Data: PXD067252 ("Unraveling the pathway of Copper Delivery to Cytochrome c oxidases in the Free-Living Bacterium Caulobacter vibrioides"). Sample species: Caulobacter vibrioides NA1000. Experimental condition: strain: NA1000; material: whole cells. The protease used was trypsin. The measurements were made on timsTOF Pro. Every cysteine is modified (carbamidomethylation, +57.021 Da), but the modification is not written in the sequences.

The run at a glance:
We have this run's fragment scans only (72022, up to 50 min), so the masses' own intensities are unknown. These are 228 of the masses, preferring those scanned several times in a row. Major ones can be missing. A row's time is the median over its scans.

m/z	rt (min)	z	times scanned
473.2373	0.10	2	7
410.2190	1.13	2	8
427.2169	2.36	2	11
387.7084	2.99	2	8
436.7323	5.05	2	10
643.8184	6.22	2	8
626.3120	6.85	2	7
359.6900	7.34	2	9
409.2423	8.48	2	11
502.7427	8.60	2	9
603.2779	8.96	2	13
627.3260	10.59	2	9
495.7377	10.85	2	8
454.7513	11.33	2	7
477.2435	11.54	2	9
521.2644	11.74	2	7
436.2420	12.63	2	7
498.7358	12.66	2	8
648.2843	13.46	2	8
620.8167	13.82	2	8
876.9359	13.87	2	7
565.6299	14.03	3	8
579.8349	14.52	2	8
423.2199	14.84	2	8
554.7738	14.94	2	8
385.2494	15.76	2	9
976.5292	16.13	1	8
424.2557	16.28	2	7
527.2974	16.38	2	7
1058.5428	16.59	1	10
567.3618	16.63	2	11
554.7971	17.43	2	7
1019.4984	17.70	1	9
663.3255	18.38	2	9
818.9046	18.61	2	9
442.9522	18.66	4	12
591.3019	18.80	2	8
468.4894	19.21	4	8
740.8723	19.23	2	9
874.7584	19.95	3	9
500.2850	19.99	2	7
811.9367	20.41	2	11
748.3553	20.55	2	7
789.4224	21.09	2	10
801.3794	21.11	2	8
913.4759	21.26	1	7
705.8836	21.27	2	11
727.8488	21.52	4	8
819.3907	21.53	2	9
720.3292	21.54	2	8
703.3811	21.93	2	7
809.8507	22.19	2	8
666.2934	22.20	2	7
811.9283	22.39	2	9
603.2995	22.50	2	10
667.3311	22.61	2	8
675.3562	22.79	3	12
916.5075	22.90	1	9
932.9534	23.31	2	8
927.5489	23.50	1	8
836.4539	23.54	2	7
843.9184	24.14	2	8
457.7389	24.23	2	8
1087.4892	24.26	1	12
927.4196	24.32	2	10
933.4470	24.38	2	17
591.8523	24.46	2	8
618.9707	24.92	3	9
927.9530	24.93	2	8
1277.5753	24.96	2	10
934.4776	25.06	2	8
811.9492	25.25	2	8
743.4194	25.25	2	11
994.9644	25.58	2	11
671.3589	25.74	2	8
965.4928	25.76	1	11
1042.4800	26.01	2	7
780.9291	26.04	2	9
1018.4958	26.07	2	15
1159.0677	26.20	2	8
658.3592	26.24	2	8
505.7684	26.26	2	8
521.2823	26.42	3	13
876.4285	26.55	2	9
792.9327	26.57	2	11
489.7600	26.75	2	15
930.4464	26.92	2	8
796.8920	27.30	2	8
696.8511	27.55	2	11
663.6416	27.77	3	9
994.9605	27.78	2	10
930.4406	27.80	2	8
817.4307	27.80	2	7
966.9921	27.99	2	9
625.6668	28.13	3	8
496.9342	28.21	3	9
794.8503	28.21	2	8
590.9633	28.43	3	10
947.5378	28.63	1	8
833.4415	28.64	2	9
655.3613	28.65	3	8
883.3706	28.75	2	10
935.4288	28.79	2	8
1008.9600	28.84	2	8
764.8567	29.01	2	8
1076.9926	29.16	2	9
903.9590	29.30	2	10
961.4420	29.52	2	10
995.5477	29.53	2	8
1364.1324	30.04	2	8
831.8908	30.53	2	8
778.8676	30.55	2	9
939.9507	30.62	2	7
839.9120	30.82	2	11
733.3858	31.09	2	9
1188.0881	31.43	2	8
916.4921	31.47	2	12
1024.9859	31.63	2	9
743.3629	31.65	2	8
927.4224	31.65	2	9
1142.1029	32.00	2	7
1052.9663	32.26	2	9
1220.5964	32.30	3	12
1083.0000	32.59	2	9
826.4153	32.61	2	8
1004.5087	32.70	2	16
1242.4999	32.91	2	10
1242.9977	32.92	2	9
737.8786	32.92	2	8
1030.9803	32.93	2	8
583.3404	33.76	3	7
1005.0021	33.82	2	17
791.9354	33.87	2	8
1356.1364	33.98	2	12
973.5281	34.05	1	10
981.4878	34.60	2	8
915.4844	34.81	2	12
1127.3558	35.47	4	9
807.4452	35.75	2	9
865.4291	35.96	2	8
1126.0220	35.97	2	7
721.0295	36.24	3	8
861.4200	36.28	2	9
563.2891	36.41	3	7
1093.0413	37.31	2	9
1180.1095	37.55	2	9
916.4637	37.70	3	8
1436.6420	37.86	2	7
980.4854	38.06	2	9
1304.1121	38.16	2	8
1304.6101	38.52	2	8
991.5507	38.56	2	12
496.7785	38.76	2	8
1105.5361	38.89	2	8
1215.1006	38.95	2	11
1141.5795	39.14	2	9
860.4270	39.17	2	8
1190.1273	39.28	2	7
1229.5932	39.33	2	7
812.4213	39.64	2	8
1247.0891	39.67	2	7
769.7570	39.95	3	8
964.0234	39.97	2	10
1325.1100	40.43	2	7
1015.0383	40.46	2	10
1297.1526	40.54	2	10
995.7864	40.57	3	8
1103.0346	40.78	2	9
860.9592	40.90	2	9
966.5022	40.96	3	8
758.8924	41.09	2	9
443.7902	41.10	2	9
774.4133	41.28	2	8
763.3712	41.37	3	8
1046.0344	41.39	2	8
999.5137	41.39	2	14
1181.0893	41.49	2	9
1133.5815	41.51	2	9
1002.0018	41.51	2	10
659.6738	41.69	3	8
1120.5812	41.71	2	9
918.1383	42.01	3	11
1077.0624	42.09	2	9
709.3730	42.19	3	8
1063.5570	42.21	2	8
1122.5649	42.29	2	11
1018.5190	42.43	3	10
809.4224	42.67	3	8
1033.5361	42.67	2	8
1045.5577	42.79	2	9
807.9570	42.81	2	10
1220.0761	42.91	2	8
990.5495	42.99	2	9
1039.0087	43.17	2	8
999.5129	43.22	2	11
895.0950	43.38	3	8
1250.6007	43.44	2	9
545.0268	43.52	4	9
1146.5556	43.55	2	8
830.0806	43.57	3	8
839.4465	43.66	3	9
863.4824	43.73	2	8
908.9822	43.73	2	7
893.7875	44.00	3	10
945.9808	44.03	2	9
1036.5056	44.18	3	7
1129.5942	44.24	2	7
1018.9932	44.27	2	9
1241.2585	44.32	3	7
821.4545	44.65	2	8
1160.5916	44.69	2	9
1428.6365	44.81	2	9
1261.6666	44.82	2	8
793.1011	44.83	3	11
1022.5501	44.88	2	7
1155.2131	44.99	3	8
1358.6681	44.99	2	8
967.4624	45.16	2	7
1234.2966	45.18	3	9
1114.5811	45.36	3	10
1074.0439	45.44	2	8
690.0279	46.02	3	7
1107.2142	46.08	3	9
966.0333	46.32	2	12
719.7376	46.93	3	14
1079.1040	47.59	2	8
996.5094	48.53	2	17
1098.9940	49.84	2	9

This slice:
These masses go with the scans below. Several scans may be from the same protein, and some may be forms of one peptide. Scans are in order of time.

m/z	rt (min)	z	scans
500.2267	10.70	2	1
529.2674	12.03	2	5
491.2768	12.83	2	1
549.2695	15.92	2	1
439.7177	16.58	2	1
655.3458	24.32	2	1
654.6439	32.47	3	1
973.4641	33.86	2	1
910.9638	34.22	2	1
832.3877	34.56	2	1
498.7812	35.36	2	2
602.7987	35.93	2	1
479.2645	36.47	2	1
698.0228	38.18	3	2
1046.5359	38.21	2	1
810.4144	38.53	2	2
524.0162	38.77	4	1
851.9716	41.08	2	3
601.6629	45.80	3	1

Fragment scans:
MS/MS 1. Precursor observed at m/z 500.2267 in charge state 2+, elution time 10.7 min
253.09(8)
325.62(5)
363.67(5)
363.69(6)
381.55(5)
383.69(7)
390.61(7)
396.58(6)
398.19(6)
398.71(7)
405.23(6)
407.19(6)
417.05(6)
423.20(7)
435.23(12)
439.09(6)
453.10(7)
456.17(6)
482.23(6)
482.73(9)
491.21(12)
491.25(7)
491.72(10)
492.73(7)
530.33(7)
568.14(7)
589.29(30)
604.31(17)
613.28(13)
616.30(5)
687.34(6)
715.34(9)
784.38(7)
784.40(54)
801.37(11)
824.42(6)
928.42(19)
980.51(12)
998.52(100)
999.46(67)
Best candidate: AN[+0.9840]SHADVER
Confidence in the match: 0.70
Runners-up: anything else [0.30]
Source protein: Ornithine carbamoyltransferase (argF, Q9A653), if the peptide is right
What each peak is:
y5	589.29
y8	928.42
precursor-NH3++	491.72
y7-H2O++	398.19
y6++	363.69
y7++	407.19

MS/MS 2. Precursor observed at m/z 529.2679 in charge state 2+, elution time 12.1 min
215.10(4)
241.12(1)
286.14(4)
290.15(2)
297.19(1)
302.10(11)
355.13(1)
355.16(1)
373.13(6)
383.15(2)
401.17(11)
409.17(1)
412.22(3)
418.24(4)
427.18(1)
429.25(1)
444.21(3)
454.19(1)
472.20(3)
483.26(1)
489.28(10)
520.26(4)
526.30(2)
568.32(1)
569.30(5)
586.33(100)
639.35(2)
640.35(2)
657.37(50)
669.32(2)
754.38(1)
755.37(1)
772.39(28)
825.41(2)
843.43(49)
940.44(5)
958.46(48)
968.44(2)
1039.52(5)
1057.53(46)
Best candidate: VDADAPAKDR
Confidence in the match: 0.99
Source protein: Ornithine carbamoyltransferase (argF, Q9A653)
What each peak is:
y5	586.33
y6	657.37
y8	843.43
y9	958.46
precursor	1057.53
y7	772.39
int(DAD)	302.10
b4	401.17
y4	489.28
int(DADA)	373.13
y5-NH3	569.30
y9-H2O	940.44
y3	418.24
b2	215.10
b3	286.14
precursor-H2O++	520.26
b5	472.20
int(PAKD)	412.22
a5	444.21
b4-H2O	383.15
y6-H2O	639.35
y2	290.15
y6-NH3	640.35
int(PAK)	297.19
y7-H2O	754.38
y7-NH3	755.37
b5-H2O	454.19
int(ADAP)	355.16
y5-H2O	568.32

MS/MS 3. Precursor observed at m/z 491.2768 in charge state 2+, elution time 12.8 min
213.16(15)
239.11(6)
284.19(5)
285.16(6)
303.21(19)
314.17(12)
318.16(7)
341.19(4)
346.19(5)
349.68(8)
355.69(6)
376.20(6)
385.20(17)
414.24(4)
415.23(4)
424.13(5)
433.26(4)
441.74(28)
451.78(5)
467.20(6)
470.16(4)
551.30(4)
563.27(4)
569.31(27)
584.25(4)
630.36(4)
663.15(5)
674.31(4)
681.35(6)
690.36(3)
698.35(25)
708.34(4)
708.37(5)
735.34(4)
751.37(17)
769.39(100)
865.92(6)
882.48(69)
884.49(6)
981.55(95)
Best candidate: VLSM[+15.9949]IFQK
Confidence in the match: 0.60
Runners-up: anything else [0.40]
Source protein: Ornithine carbamoyltransferase (argF, Q9A653), if the peptide is right
What each peak is:
y6	769.39
precursor	981.55
y7	882.48
y7++	441.74
y6++	385.20
y6-H2O	751.37
b2	213.16
y6-H2O++	376.20

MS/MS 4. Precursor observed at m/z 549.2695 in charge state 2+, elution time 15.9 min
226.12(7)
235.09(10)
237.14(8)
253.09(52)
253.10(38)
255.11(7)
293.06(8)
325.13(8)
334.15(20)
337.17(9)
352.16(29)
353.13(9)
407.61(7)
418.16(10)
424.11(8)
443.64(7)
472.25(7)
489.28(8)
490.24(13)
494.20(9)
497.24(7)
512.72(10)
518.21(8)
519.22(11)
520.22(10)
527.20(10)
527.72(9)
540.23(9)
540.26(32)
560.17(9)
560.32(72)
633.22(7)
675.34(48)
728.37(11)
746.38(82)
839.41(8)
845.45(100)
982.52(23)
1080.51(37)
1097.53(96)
Best candidate: DHVADAGSGLR
Confidence in the match: 0.99
Source protein: Methyltransferase (CCNA_01415, A0A0H3C813)
What each peak is:
y9	845.45
precursor	1097.53
y8	746.38
y6	560.32
b2	253.09
y7	675.34
precursor-H2O++	540.26
b3	352.16
y10	982.52
b3-H2O	334.15
y8-H2O	728.37
b2-H2O	235.09
b5-H2O	520.22
y5	489.28
y5-NH3	472.25

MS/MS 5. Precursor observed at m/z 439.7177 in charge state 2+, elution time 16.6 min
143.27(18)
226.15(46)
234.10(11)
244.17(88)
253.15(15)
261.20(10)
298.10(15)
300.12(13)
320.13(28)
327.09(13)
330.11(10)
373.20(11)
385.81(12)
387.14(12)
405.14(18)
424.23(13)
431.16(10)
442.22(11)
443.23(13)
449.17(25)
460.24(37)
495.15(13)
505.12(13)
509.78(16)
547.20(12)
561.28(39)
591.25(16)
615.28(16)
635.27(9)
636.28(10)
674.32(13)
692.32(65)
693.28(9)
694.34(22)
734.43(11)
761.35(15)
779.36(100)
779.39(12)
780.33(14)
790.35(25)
Best candidate: VSMTTDPK
Confidence in the match: 0.99
Source protein: Ornithine carbamoyltransferase (argF, Q9A653)
What each peak is:
y7	779.36
y2	244.17
y6	692.32
y2-H2O	226.15
y5	561.28
y4	460.24
int(SMT)	320.13
int(MTTD)	449.17
y7-H2O	761.35
y6-H2O	674.32
b6	635.27

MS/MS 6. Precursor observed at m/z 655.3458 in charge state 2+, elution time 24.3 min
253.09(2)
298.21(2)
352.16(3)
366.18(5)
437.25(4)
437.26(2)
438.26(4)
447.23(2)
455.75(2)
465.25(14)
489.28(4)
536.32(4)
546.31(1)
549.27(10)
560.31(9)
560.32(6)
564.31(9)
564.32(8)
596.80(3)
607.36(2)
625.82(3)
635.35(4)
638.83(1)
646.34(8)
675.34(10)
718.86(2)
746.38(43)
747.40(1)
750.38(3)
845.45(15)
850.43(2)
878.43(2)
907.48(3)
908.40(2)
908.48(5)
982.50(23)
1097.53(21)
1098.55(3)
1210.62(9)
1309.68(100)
Relative to scan 4, the neutral mass is about 212.15 Da heavier. Shared peaks include that scan's y5, y6, y7, y8, y9 and y10. Moved by the same mass: scan 4's b2 to 465.25 (b4 here), b3 to 564.31 (b5 here).
Best candidate: VLDHVADAGSGLR
Confidence in the match: 0.99
Source protein: Methyltransferase (CCNA_01415, A0A0H3C813)
What each peak is:
precursor	1309.68
y8	746.38
y10	982.50
y11	1097.53
y9	845.45
b4	465.25
y7	675.34
y11++	549.27
b5	564.31
y6	560.31
y12	1210.62
precursor-H2O++	646.34
int(LDH)	366.18
a4	437.25
y5	489.28
a5	536.32
b6	635.35
int(DHV)	352.16
y12-H2O++	596.80
b7	750.38
int(DH)	253.09
b4-H2O	447.23
a9	850.43
b9	878.43

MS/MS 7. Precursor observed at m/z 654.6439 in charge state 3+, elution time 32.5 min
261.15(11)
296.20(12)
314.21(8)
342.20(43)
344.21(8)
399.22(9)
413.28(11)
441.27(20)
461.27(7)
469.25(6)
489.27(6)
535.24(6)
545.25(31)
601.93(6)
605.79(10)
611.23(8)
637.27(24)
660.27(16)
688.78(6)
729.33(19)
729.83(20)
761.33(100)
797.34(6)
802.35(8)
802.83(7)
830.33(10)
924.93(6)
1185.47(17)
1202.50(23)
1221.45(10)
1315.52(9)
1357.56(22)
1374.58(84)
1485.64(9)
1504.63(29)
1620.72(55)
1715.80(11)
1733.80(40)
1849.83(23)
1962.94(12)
Best candidate: LDLVFTAQNYHDM[+15.9949]HNK
Confidence in the match: 0.99
Source protein: Methyltransferase (CCNA_01415, A0A0H3C813)
What each peak is:
y12++	761.33
y11	1374.58
y13	1620.72
b3	342.20
y14	1733.80
y4	545.25
y12-NH3	1504.63
y10++	637.27
y9	1202.50
y11-NH3	1357.56
b4	441.27
y12-CH4SO++	729.33
y9-NH3	1185.47
y5	660.27
a4	413.28
y2	261.15
y14-H2O	1715.80
a3	314.21
y13-NH3++	802.35
int(LVFT)	461.27
y15++	924.93
y6	797.34

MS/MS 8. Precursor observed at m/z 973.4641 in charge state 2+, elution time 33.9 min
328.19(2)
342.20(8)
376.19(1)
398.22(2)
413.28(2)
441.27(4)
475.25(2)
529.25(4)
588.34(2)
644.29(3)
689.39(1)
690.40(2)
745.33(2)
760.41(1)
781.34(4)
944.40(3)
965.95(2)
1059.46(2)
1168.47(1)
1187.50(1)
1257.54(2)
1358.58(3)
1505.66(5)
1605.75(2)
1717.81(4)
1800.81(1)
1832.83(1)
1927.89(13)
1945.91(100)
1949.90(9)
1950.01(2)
Compared with scan 7, this peptide measures about 16.00 Da lighter. The peaks in common include that scan's b3 and b4. Moved by the same mass: that scan's y4 to 529.25, y6 to 781.34, y11 to 1358.58, y14 to 1717.81.
Best candidate: LDLVFTAQNYHDMHNK
Confidence in the match: 0.99
Source protein: Methyltransferase (CCNA_01415, A0A0H3C813)
What each peak is:
precursor	1945.91
b3	342.20
y12	1505.66
b4	441.27
y14	1717.81
y4	529.25
y6	781.34
y5	644.29
y11	1358.58
y7	944.40
int(DLVF)	475.25
y3	398.22
a4	413.28
int(DLV)	328.19
y10	1257.54
b5	588.34
y15	1832.83
b7	760.41
b6	689.39

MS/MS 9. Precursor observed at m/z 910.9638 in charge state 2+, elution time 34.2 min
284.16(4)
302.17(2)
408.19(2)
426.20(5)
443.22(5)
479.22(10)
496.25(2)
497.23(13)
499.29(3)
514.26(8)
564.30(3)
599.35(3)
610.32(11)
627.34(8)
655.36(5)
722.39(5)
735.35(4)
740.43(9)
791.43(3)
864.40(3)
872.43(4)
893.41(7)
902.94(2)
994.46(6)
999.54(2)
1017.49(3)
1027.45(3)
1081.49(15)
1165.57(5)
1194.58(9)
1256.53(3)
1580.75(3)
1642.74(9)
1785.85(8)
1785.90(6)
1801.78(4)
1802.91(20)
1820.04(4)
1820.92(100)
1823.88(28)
Best candidate: QLGGSAIISTASDM[+15.9949]QLGR
Confidence in the match: 0.90
Source protein: Ornithine carbamoyltransferase (argF, Q9A653)
What each peak is:
precursor	1820.92
y10	1081.49
b6-NH3	497.23
b7-NH3	610.32
b8	740.43
y11	1194.58
b6	514.26
b7	627.34
y8	893.41
y9	994.46
b5	443.22
b5-NH3	426.20
y6	735.35
int(IST-H2O)	284.16
a7	599.35
y10-CH4SO	1017.49
int(IST)	302.17
b6-H2O	496.25
b11	999.54

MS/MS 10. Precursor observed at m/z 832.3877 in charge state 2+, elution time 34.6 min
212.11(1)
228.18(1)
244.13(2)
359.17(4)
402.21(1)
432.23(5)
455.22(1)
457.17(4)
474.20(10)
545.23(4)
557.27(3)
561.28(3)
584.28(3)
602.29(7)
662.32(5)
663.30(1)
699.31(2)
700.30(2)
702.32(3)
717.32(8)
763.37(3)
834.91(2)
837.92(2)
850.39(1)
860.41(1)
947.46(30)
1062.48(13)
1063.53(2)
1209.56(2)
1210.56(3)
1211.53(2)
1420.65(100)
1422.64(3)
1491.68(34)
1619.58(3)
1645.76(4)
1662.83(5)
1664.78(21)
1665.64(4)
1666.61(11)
Best candidate: TAAPNFDPSTTEAWR
Confidence in the match: 0.99
Source protein: Conserved transmembrane protein (CCNA_02679, A0A0H3CCQ7)
What each peak is:
y12	1420.65
y13	1491.68
y8	947.46
y9	1062.48
int(PNFD)	474.20
b7	717.32
b6	602.29
y3	432.23
y5	662.32
int(PNF)	359.17
y12-NH3++	702.32
y6	763.37
b6-H2O	584.28
y4	561.28
b7-NH3	700.30
b7-H2O	699.31
b3	244.13
y10	1209.56
b5	455.22

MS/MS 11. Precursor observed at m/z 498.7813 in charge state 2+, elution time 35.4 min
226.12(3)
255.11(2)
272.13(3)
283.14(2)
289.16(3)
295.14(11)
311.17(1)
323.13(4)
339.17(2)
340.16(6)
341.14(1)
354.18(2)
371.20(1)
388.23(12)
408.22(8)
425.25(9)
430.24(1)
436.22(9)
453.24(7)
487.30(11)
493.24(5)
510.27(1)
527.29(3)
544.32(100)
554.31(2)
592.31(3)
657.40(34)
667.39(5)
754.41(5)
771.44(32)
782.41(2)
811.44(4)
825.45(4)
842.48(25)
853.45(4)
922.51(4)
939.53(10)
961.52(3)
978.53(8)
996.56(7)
Best candidate: GPANLGVVNR
Confidence in the match: 0.99
Source protein: Methyltransferase (CCNA_01415, A0A0H3C813)
What each peak is:
y5	544.32
y6	657.40
y7	771.44
y8	842.48
y3	388.23
y4	487.30
y9	939.53
a5	425.25
b5-NH3	436.22
precursor	996.56
b5	453.24
b4	340.16
b6-NH3	493.24
y7-NH3	754.41
b4-NH3	323.13
y8-NH3	825.45
y9-NH3	922.51
y2	289.16
b7-NH3	592.31
y2-NH3	272.13
b3	226.12
y5-NH3	527.29
int(PAN)	283.14
y3-NH3	371.20

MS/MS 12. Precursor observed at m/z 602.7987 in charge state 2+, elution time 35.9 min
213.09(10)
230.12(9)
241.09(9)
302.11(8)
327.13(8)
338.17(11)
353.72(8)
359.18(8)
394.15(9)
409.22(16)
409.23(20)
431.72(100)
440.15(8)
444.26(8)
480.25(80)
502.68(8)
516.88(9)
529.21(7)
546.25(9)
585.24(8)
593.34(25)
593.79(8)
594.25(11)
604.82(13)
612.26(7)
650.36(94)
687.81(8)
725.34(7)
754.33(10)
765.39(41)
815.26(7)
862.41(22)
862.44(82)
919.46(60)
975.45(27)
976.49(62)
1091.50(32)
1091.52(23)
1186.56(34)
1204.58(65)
Best candidate: LDGGPDGLAAYR
Confidence in the match: 0.99
Source protein: Release factor glutamine methyltransferase (prmC, Q9A9T7)
What each peak is:
y8++	431.72
y6	650.36
y8	862.44
y4	480.25
precursor	1204.58
y10	976.49
y9	919.46
y7	765.39
y11	1091.50
y5	593.34
y3	409.22
b7-H2O	594.25
int(PD)	213.09
y11++	546.25
precursor-H2O++	593.79
int(DGGP)	327.13
b7	612.26
b8	725.34

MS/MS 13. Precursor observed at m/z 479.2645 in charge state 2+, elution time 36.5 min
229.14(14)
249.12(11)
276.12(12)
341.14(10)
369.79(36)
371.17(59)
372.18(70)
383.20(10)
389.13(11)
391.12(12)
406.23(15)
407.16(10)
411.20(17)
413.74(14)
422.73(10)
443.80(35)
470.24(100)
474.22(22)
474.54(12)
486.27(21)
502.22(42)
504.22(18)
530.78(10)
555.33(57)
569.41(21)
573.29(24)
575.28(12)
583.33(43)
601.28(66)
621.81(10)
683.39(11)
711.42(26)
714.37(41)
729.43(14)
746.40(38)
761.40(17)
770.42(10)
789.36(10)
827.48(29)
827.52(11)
Best candidate: MPCIVLKP
Confidence in the match: 0.99
Source protein: D-alanyl-D-alanine serine-type carboxypeptidase CrbA (crbA, A0A0H3C8K5)
What each peak is:
int(PCIV)	470.24
b5	601.28
int(PCI)	371.17
int(PCIVL)	583.33
b4	502.22
b6	714.37
int(PCIVLK)	711.42
a5	573.29
a4	474.22
y5	569.41
int(CIVL)	486.27
y7++	413.74
y6	729.43
b3	389.13

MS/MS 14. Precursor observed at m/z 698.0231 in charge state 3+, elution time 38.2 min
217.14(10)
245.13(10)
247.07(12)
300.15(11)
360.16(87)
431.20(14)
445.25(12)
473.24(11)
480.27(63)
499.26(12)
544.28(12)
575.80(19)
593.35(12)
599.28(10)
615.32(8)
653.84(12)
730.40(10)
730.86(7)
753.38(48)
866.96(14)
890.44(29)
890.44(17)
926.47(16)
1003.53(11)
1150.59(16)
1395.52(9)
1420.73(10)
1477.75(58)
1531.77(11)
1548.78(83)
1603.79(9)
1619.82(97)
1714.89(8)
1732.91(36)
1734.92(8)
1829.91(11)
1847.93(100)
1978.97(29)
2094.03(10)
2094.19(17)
Best candidate: LMDLAAGNGVFLHCLPAHR
Confidence in the match: 0.99
Source protein: Ornithine carbamoyltransferase (argF, Q9A653)
What each peak is:
y17	1847.93
y15	1619.82
b3	360.16
y14	1548.78
y4	480.27
y13	1477.75
y6	753.38
y16	1732.91
y18	1978.97
y9++	575.80
y7	890.44
y9	1150.59
int(MDLA)	431.20
y16++	866.96
b5	544.28
int(MD)	247.07
y5	593.35
y11++	653.84
a4	445.25
y8	1003.53
y17-H2O	1829.91
y14-NH3	1531.77
int(DLA)	300.15
b4	473.24
a2	217.14
y12	1420.73
b2	245.13
b6	615.32
y13-NH3++	730.86

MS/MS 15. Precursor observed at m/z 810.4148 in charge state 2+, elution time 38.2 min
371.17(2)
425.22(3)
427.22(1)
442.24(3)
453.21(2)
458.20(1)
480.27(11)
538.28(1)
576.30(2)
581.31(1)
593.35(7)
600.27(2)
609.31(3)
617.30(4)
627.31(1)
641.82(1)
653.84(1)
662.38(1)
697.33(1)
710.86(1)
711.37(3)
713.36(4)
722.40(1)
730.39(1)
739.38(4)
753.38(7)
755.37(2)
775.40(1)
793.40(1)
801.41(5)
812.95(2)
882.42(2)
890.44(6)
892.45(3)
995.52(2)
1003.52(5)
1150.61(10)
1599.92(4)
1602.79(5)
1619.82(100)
Against scan 14, this peptide measures about 472.23 Da lighter. Recurring here: that scan's y4, y5, y6, y7, y8, y9 and y11++.
Best candidate: AAGNGVFLHCLPAHR
Confidence in the match: 0.99
Source protein: Ornithine carbamoyltransferase (argF, Q9A653)
What each peak is:
precursor	1619.82
y4	480.27
y9	1150.61
y6	753.38
y5	593.35
y7	890.44
y8	1003.52
precursor-H2O++	801.41
y13++	739.38
b8-NH3	713.36
b7	617.30
b9-H2O++	425.22
b7-NH3	600.27
b6-NH3	453.21
b5	371.17
b8	730.39
y12++	710.86
y11++	653.84

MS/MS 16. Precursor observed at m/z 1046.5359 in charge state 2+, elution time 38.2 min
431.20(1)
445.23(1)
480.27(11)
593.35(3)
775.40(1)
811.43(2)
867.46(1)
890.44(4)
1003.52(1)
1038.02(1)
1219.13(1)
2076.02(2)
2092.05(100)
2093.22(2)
Same neutral mass as scan 14, at another charge and at about the same time. Recurring here: that scan's y4, y5, y7 and y8.
Best candidate: LMDLAAGNGVFLHCLPAHR
Confidence in the match: 0.60
Runners-up: anything else [0.40]
Source protein: Ornithine carbamoyltransferase (argF, Q9A653), if the peptide is right
What each peak is:
precursor	2092.05
y4	480.27
y7	890.44
y5	593.35
precursor-NH3++	1038.02
y8	1003.52

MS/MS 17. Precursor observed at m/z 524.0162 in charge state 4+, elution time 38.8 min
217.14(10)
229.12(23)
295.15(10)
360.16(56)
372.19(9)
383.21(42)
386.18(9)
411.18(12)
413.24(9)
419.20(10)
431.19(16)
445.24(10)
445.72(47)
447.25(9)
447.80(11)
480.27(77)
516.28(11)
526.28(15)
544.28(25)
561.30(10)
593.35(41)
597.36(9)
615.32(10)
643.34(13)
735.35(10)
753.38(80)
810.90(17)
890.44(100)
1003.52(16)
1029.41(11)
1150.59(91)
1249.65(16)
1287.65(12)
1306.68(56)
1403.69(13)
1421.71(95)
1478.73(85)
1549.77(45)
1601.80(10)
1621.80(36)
Compared with scan 14, the neutral mass is about 0.99 Da heavier. Shared peaks include scan 14's b5, b6, y4, y5, y6, y7, y8 and y9. Moved by the same mass: scan 14's y12 to 1421.71, y13 to 1478.73, y14 to 1549.77.
Best candidate: LMDLAAGN[+0.9840]GVFLHCLPAHR
Confidence in the match: 0.95
Source protein: Ornithine carbamoyltransferase (argF, Q9A653)
What each peak is:
y7	890.44
y12	1421.71
y9	1150.59
y13	1478.73
y6	753.38
y4	480.27
y11	1306.68
b3	360.16
y7++	445.72
y14	1549.77
y3	383.21
y5	593.35
b5	544.28
int(DL)	229.12
y15++	810.90
y8	1003.52
y10	1249.65
int(MDLA)	431.19
int(LHC)	411.18
a5	516.28
b6	615.32
a2	217.14
y2-NH3	295.15

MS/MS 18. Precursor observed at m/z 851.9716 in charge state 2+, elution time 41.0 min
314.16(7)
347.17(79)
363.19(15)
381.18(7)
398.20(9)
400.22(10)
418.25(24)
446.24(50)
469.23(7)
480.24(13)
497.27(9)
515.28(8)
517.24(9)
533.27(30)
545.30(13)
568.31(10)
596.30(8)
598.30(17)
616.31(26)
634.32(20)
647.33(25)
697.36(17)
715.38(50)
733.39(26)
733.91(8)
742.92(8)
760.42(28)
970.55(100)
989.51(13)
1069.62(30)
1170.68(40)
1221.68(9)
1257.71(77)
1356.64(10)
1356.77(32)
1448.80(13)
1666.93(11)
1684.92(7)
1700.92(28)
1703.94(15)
Best candidate: FAQVSTVPIINGLTDK
Confidence in the match: 0.99
Source protein: Ornithine carbamoyltransferase (argF, Q9A653)
What each peak is:
y9	970.55
b3	347.17
y12	1257.71
b4	446.24
b7-H2O	715.38
y11	1170.68
y13	1356.77
b5	533.27
y10	1069.62
y7	760.42
b7	733.39
b6-H2O	616.31
y6	647.33
a4	418.25
b6	634.32
y3	363.19
y14-H2O++	733.91
y5-H2O	515.28
y14++	742.92

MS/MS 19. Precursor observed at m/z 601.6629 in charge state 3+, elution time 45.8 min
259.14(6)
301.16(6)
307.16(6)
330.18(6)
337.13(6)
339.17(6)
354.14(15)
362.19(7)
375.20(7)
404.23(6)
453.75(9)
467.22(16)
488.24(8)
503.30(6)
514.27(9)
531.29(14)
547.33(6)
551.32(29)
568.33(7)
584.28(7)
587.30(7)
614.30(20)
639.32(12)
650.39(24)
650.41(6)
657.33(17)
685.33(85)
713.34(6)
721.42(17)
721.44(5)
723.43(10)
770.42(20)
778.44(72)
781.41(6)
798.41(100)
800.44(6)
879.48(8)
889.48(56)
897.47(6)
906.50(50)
Best candidate: DHTLFALVQGAVGFVTK
Confidence in the match: 0.99
Source protein: Large ribosomal subunit protein bL27 (rpmA, B8GYX1)
What each peak is:
b7	798.41
b6	685.33
y8	778.44
y9-NH3	889.48
y9	906.50
y5	551.32
y6	650.39
b5	614.30
a7	770.42
a6	657.33
y7	721.42
b4	467.22
b3	354.14
y9++	453.75
b8-H2O	879.48
int(AVGF)	375.20
b8	897.47
y10++	503.30

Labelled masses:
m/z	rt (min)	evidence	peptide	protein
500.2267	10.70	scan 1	AN[+0.9840]SHADVER (uncertain)	argF, if the peptide is right
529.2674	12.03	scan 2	VDADAPAKDR	argF
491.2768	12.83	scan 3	VLSM[+15.9949]IFQK (uncertain)	argF, if the peptide is right
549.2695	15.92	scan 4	DHVADAGSGLR	Methyltransferase (A0A0H3C813)
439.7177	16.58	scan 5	VSMTTDPK	argF
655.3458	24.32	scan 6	VLDHVADAGSGLR	Methyltransferase (A0A0H3C813)
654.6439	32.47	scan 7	LDLVFTAQNYHDM[+15.9949]HNK	Methyltransferase (A0A0H3C813)
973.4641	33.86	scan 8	LDLVFTAQNYHDMHNK	Methyltransferase (A0A0H3C813)
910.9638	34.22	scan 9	QLGGSAIISTASDM[+15.9949]QLGR	argF
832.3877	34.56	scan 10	TAAPNFDPSTTEAWR	Conserved transmembrane protein (A0A0H3CCQ7)
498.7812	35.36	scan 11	GPANLGVVNR	Methyltransferase (A0A0H3C813)
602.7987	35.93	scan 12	LDGGPDGLAAYR	prmC
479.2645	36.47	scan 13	MPCIVLKP	crbA
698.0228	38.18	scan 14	LMDLAAGNGVFLHCLPAHR	argF
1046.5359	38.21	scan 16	LMDLAAGNGVFLHCLPAHR (uncertain)	argF, if the peptide is right
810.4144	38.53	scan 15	AAGNGVFLHCLPAHR	argF
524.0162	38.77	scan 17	LMDLAAGN[+0.9840]GVFLHCLPAHR	argF
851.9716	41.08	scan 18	FAQVSTVPIINGLTDK	argF
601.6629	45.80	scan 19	DHTLFALVQGAVGFVTK	rpmA

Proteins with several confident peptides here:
- Scans 2, 5, 9, 14, 15, 17 and 18: 6 peptides of Ornithine carbamoyltransferase (argF, Q9A653). These scans cover residues 40-49, 72-89, 120-135, 209-216 and 254-272 of its 311 residues. Scans 1, 3 and 16 may belong here too.
- Scans 4, 6, 7, 8 and 11: 4 peptides of Methyltransferase (CCNA_01415, A0A0H3C813). These scans cover residues 149-164, 167-176 and 190-202 of its 265 residues.